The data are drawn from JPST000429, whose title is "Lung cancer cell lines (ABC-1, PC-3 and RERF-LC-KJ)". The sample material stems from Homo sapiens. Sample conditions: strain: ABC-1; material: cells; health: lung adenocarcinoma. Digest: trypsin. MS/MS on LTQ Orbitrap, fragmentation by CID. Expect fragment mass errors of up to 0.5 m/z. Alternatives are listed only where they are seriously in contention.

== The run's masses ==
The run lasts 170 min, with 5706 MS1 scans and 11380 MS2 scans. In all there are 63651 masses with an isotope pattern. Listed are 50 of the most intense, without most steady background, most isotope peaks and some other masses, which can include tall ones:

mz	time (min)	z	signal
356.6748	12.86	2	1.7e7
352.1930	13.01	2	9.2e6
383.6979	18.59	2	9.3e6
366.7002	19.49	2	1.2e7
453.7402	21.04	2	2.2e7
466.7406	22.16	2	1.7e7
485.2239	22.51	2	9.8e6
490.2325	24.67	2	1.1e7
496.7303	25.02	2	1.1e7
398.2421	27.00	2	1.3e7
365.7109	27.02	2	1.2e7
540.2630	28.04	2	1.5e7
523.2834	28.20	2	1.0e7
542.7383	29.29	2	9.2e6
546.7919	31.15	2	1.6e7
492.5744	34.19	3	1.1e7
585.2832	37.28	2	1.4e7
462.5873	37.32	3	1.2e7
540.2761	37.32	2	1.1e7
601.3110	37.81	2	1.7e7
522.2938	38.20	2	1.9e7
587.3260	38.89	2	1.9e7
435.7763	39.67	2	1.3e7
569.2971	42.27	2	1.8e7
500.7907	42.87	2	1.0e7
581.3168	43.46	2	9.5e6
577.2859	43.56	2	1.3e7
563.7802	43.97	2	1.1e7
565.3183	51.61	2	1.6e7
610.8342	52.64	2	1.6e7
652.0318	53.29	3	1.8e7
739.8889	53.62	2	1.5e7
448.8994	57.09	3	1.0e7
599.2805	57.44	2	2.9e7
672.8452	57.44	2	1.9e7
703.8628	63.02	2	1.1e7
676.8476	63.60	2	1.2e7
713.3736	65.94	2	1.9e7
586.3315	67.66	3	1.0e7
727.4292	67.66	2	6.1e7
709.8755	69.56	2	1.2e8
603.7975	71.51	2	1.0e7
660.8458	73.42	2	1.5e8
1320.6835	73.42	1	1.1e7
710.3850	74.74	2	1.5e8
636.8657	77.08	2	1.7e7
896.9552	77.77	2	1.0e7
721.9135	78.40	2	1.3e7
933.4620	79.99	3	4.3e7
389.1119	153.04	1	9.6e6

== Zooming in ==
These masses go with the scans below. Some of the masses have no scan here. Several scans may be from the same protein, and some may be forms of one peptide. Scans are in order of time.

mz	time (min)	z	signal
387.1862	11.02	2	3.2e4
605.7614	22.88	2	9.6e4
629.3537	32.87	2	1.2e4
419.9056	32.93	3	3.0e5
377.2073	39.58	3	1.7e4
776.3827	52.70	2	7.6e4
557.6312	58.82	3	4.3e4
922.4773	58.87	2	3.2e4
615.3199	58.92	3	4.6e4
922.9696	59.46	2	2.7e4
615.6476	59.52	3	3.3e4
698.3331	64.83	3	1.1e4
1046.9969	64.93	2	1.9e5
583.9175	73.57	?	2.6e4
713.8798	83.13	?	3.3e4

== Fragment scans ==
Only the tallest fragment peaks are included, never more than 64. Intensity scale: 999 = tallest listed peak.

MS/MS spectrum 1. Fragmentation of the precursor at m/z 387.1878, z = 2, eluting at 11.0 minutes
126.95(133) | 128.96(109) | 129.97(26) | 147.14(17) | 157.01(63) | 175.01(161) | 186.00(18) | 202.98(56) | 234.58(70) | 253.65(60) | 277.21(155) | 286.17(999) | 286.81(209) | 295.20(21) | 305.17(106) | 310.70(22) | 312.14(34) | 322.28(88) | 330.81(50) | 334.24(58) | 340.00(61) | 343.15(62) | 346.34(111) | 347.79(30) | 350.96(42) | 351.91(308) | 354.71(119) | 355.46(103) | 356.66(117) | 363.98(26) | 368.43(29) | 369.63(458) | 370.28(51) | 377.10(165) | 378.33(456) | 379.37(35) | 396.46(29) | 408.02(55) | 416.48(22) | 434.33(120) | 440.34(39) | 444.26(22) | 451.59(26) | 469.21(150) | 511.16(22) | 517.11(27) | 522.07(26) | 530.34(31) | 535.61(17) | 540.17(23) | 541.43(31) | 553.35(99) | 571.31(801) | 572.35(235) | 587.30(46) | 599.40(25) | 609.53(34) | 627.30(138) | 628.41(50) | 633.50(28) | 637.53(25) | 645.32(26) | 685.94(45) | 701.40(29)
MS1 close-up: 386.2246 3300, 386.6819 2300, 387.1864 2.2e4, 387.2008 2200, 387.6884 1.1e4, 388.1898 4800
Peak identities:
  147.14 y1 +K
  305.17 y3 +AS
  434.33 y4 +E
  571.31 y5 +H
  286.17 y5++
  351.91 y6++ +M
  469.21 b4
  540.17 b5 +A
  627.30 b6 +S
  553.35 y5-H2O
  277.21 y5-H2O++
  322.28 b3-H2O
  175.01 a2
  312.14 a3
  378.33 precursor-H2O++
  572.35 y5 M+1
  628.41 b6 M+1
Top hit: AMHEASK - 0.99
From: Myc box-dependent-interacting protein 1 (BIN1, O00499)

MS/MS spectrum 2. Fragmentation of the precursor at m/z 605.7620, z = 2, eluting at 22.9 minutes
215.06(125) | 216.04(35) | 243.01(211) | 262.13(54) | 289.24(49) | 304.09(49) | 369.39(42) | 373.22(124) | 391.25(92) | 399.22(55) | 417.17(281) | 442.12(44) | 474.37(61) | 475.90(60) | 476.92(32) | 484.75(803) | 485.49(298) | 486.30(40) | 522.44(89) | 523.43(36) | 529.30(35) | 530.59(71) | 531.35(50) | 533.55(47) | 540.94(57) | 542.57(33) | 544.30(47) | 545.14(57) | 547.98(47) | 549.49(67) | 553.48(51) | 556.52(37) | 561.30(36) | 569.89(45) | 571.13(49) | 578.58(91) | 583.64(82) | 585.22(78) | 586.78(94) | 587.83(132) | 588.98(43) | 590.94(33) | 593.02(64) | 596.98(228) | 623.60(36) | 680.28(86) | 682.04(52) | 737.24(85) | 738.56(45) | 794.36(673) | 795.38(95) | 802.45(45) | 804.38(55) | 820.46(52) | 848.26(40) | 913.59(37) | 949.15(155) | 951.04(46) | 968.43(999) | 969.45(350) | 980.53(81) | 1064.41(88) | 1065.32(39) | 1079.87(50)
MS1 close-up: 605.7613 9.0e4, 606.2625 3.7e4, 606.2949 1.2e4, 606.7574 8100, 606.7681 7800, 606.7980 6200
Peak identities:
  262.13 y2 +DK
  391.25 y3 +E
  522.44 y4 +M
  680.28 y6 +SA
  737.24 y7 +G
  794.36 y8 +G
  968.43 y9 +C[+71.0371]
  484.75 y9++
  243.01 b2 +LE
  417.17 b3 +C[+71.0371]
  474.37 b4 +G
  820.46 b8
  949.15 b9 +E
  1064.41 b10 +D
  373.22 y3-H2O
  399.22 b3-H2O
  802.45 b8-H2O
  215.06 a2
  596.98 precursor-H2O++
  523.43 y4 M+1
  795.38 y8 M+1
  969.45 y9 M+1
  1065.32 b10 M+1
Top hit: LEC[+71.0371]GGSAMEDK - 0.90
From: Retinaldehyde dehydrogenase 3 (ALDH1A3, P47895)

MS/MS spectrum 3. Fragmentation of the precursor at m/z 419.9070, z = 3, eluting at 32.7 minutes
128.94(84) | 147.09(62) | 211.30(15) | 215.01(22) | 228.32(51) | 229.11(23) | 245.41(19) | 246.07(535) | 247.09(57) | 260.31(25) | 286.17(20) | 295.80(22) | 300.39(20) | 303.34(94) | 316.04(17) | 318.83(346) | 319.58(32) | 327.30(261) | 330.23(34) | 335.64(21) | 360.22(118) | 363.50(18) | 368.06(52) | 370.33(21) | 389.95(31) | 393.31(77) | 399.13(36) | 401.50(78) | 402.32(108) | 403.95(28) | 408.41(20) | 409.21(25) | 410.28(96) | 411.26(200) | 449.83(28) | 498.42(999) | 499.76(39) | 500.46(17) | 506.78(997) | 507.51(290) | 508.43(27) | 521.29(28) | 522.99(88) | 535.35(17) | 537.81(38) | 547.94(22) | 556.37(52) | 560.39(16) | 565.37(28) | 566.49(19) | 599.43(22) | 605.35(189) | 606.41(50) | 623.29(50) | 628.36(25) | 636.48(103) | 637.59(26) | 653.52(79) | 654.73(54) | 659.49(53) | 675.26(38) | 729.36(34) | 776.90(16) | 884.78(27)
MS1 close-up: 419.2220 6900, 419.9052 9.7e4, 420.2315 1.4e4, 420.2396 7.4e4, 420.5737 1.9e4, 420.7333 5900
Peak identities:
  147.09 y1 +K
  246.07 y2 +V
  605.35 y5 +PFD
  303.34 y5++
  565.37 y10++
  653.52 b6
  327.30 b6++
  506.78 b9++ +PFD
  606.41 y5 M+1
Top hit: KRPVGDPFDVK - 0.99
From: Retinaldehyde dehydrogenase 3 (ALDH1A3, P47895)

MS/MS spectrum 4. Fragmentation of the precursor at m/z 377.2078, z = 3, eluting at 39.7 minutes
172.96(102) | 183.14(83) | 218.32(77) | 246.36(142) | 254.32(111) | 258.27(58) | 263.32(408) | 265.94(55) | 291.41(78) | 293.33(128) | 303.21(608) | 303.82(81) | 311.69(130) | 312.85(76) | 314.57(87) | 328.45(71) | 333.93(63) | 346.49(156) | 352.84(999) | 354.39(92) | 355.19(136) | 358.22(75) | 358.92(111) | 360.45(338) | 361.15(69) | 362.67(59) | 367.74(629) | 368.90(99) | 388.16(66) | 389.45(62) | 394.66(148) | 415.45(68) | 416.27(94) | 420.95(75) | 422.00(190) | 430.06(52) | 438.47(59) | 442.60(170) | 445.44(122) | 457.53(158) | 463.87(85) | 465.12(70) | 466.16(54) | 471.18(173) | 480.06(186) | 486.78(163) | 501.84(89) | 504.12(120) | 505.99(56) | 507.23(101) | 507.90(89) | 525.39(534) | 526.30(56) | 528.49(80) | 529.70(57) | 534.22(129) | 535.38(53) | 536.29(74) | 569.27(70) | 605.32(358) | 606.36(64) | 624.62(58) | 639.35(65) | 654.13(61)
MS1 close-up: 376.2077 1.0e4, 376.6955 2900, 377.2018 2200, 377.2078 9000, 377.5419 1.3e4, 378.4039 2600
Relative to scan 3, this peptide measures about 128.10 Da lighter. Shared peaks include that scan's y2, y5 and y5++. Shifted by that mass, divided by the ion's charge: that scan's b6 to 525.39 (b5 here), b6++ to 263.32 (b5++ here).
Peak identities:
  246.36 y2 +VK
  605.32 y5 +PFD
  303.21 y5++
  389.45 y7++ +GD
  254.32 b2 +RP
  525.39 b5 +VGD
  263.32 b5++
  311.69 b6++ +P
  526.30 b5 M+1
  606.36 y5 M+1
Top hit: RPVGDPFDVK - 0.99
From: Retinaldehyde dehydrogenase 3 (ALDH1A3, P47895)

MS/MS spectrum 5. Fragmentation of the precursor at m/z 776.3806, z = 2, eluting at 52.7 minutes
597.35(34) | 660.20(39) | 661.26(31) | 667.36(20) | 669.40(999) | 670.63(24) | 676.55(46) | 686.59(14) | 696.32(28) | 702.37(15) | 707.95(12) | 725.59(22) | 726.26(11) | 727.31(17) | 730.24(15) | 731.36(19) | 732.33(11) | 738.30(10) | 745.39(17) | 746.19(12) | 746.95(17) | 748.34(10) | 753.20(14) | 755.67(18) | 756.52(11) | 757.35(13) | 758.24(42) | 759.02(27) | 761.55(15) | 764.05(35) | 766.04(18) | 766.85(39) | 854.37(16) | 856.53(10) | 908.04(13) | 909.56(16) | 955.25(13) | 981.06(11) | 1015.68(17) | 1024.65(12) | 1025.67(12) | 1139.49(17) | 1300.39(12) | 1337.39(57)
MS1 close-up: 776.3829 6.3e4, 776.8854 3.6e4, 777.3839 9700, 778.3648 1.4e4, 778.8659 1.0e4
Peak identities:
  597.35 y4
  696.32 y5 +V
  669.40 y11++
  660.20 y11-H2O++
Top hit: TIPTDDNVVC[+71.0371]FTR - 0.90
From: Retinaldehyde dehydrogenase 3 (ALDH1A3, P47895)

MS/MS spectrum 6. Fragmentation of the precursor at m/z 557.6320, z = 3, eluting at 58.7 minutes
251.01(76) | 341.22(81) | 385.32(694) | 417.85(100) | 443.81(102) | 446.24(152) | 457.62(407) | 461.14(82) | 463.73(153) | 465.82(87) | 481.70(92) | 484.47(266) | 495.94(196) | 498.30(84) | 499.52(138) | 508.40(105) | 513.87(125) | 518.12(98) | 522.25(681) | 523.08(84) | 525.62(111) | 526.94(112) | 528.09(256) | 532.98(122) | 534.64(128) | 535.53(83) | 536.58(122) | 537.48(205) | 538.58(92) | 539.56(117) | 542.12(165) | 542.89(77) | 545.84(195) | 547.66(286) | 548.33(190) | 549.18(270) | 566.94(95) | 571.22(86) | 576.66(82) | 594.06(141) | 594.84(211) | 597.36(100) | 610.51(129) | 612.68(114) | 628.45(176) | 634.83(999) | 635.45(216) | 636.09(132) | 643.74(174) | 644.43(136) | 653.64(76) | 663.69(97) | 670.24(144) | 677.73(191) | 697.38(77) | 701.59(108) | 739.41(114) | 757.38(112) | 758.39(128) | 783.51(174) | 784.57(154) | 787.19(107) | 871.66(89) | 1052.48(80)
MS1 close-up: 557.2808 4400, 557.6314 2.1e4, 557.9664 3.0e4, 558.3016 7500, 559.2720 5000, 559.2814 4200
Peak identities:
  385.32 y3 +PIR
  484.47 y4 +V
  571.22 y5 +S
  628.45 y6 +G
  757.38 y7 +E
  594.06 y11++
  251.01 b2 +HL
  670.24 b6
  783.51 b7 +L
  457.62 b8++ +M
  522.25 b9++ +E
  634.83 b12-H2O++
Top hit: HLFSGQLMEGSVPIR - 0.99
From: Acetylgalactosaminyl-O-glycosyl-glycoprotein beta-1,3-N-acetylglucosaminyltransferase (B3GNT6, Q6ZMB0)

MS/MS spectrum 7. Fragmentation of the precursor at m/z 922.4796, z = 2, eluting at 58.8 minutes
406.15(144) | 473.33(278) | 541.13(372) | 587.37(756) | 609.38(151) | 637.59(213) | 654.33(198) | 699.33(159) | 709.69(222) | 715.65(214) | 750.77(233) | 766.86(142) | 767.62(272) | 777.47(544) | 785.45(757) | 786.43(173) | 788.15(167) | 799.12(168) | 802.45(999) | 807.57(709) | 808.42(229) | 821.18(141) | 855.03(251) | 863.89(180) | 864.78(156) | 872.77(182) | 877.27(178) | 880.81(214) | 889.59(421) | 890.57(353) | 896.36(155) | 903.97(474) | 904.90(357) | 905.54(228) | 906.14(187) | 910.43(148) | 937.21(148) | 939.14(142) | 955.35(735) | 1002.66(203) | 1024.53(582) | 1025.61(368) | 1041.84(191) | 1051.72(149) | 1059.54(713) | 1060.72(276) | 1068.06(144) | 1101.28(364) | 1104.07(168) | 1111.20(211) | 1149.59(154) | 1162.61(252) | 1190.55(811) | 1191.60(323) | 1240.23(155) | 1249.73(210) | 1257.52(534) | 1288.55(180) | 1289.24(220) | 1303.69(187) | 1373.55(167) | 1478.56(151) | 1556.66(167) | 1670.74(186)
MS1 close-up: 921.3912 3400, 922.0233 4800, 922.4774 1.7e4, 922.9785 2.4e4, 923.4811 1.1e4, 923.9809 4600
Peak identities:
  473.33 y4
  587.37 y5 +N
  802.45 y7 +SQ
  889.59 y8 +S
  1002.66 y9 +L
  1059.54 y10 +G
  1190.55 y11 +M
  1303.69 y12 +I
  807.57 y15++ +NPV
  541.13 b5
  654.33 b6 +I
  785.45 b7 +M
  955.35 b9 +GL
  1257.52 b12 +SSQ
  1556.66 b15 +NGQ
  1024.53 b10-H2O
  786.43 b7 M+1
  1025.61 b10-H2O M+1
  1060.72 y10 M+1
  1191.60 y11 M+1
Top hit: TENPVIMGLSSQNGQLR - 0.99
From: Probable ATP-dependent RNA helicase DDX6 (DDX6, P26196)

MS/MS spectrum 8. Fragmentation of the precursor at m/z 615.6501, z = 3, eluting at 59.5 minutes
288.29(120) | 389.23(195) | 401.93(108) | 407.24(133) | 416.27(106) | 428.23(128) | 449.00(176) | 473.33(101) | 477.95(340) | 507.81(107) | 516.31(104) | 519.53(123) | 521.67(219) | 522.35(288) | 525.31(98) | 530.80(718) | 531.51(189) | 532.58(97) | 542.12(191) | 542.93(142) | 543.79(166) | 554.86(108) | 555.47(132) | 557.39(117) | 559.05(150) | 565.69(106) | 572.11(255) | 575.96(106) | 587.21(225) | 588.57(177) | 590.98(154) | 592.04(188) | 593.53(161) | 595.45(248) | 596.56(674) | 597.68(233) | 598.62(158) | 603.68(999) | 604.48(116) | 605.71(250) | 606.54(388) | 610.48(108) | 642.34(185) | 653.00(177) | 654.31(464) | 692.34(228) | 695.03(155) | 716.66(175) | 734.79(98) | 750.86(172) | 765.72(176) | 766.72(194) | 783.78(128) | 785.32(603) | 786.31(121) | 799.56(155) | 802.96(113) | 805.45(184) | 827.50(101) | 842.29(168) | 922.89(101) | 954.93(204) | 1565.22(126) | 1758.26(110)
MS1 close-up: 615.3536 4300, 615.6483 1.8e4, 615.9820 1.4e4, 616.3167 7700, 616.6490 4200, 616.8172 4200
Relative to scan 7, the neutral mass is about 0.98 Da heavier. Recurring here: scan 7's b6, b7 and y4.
Peak identities:
  288.29 y2 +LR
  416.27 y3 +Q
  473.33 y4 +G
  530.80 y10++
  596.56 y11++ +M
  653.00 y12++ +I
  750.86 y14++ +PV
  654.31 b6
  785.32 b7 +M
  842.29 b8 +G
  477.95 b9++ +L
  565.69 b11++ +SS
  521.67 b10++ or y10-H2O++
  786.31 b7 M+1
Top hit: TENPVIMGLSSQN[Deamidated]GQLR - 0.95
From: Probable ATP-dependent RNA helicase DDX6 (DDX6, P26196)

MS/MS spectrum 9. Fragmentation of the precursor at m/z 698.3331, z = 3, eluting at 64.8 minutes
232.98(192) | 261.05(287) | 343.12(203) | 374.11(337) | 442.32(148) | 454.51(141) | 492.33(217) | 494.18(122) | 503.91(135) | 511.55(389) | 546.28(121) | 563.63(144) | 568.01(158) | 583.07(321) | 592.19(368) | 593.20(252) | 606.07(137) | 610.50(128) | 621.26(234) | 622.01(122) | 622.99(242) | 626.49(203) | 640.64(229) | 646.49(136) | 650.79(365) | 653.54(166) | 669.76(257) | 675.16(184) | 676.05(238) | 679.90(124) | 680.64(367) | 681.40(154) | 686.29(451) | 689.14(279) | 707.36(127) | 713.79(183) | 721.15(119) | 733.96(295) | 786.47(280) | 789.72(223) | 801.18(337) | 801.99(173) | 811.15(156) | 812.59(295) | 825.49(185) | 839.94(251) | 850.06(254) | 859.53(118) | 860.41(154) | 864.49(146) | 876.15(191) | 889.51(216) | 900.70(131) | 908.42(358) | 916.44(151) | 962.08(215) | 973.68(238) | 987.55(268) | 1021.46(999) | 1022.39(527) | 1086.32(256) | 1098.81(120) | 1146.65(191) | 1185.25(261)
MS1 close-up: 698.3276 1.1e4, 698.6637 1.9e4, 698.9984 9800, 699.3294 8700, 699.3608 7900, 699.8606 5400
Peak identities:
  908.42 y7
  676.05 y11++
  825.49 y14++ +VAE
  876.15 y15++ +T
  962.08 y17++ +GD
  343.12 b4
  494.18 b10++
  1086.32 b11 +V
  1185.25 b12 +V
  680.64 b13++ +C[+71.0371]
  801.18 b15++ +EI
  916.44 b17++ +ET
Top hit: AVGDTVAEDEVVC[+71.0371]EIETDK - 0.90
From: Dihydrolipoyllysine-residue succinyltransferase component of 2-oxoglutarate dehydrogenase complex, mitochondrial (DLST, P36957)

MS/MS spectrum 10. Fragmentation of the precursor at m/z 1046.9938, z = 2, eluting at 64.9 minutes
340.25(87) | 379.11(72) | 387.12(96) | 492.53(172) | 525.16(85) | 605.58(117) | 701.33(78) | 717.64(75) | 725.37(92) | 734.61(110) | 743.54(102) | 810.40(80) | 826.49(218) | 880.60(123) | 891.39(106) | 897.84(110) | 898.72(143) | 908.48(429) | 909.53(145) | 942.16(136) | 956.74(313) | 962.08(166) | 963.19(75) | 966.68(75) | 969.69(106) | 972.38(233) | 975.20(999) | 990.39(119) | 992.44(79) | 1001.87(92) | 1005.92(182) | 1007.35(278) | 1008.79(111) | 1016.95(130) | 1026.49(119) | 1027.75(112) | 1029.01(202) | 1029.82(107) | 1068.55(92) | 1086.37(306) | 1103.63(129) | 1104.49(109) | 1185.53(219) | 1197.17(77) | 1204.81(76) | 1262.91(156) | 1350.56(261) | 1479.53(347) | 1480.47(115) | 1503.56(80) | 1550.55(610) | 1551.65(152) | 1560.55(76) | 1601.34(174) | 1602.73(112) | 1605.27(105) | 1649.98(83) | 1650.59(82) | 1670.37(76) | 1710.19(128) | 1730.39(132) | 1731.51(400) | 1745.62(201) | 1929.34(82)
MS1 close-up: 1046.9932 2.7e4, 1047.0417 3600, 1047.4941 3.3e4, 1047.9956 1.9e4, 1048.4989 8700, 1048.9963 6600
The same neutral mass as scan 9, at another charge and at about the same time. The peaks in common include that scan's b11, b12, y7 and y17++.
Peak identities:
  908.48 y7
  1007.35 y8 +V
  1350.56 y11 +DEV
  1479.53 y12 +E
  1550.55 y13 +A
  962.08 y17++
  1086.37 b11
  1185.53 b12 +V
  891.39 y7-NH3
  990.39 y8-NH3
  525.16 b6-H2O
  725.37 b8-H2O
  909.53 y7 M+1
  1480.47 y12 M+1
  1551.65 y13 M+1
Top hit: AVGDTVAEDEVVC[+71.0371]EIETDK - 0.90
From: Dihydrolipoyllysine-residue succinyltransferase component of 2-oxoglutarate dehydrogenase complex, mitochondrial (DLST, P36957)

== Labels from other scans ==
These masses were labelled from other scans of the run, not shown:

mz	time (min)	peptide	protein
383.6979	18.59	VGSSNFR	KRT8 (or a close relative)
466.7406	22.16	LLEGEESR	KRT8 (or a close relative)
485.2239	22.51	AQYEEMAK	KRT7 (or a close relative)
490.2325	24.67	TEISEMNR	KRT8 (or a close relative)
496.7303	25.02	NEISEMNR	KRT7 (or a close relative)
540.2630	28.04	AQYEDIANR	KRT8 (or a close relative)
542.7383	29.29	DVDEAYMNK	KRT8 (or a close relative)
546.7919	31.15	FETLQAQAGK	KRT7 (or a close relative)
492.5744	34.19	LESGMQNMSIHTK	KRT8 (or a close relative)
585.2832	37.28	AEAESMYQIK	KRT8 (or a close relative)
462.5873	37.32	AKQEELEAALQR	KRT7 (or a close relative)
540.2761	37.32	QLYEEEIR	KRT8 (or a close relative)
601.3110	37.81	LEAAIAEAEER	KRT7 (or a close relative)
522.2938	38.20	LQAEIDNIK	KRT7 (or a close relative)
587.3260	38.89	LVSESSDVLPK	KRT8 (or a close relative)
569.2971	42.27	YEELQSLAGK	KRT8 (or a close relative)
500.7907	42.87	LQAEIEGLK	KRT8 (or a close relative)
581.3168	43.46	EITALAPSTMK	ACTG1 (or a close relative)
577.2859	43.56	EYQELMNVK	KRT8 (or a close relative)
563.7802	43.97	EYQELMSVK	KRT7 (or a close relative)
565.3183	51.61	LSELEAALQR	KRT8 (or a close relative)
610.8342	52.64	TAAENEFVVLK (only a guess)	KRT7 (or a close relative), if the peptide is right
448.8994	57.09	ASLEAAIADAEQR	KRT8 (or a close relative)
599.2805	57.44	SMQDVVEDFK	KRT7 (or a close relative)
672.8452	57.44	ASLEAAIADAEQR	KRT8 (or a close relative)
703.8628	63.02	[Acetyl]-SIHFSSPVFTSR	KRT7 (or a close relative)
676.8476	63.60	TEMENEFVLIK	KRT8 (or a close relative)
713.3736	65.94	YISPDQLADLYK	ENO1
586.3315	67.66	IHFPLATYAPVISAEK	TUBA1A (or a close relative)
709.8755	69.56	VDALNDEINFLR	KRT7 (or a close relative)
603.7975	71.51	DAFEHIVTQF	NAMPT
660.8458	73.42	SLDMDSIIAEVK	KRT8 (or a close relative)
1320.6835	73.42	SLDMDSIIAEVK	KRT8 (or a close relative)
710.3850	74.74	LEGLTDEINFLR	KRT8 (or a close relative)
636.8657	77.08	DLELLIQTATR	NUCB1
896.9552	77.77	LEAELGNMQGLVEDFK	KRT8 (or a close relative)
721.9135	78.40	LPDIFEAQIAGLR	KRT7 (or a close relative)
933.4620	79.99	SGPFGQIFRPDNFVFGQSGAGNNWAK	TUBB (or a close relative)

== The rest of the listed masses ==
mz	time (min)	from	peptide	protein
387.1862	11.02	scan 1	AMHEASK	BIN1
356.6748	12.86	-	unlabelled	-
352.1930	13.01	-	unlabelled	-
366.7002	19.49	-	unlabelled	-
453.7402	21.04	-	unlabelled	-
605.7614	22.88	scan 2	LEC[+71.0371]GGSAMEDK	ALDH1A3
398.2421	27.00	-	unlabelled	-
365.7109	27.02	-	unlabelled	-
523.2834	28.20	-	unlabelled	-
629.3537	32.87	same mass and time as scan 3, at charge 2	KRPVGDPFDVK	ALDH1A3
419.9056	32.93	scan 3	KRPVGDPFDVK	ALDH1A3
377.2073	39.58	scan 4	RPVGDPFDVK	ALDH1A3
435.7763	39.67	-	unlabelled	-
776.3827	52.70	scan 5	TIPTDDNVVC[+71.0371]FTR	ALDH1A3
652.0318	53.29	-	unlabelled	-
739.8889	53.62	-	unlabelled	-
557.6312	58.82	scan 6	HLFSGQLMEGSVPIR	B3GNT6
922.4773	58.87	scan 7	TENPVIMGLSSQNGQLR	DDX6
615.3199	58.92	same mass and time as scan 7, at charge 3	TENPVIMGLSSQNGQLR	DDX6
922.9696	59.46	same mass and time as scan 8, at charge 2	TENPVIMGLSSQN[Deamidated]GQLR	DDX6
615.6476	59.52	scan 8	TENPVIMGLSSQN[Deamidated]GQLR	DDX6
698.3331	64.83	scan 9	AVGDTVAEDEVVC[+71.0371]EIETDK	DLST
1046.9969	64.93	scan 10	AVGDTVAEDEVVC[+71.0371]EIETDK	DLST
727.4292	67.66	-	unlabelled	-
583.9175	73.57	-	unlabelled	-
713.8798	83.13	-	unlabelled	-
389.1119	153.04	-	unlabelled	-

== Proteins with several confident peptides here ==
- Scans 2, 3, 4 and 5: 4 peptides of Retinaldehyde dehydrogenase 3 (ALDH1A3, P47895). These scans cover residues 155-167, 340-350 and 379-389 of its 512 residues.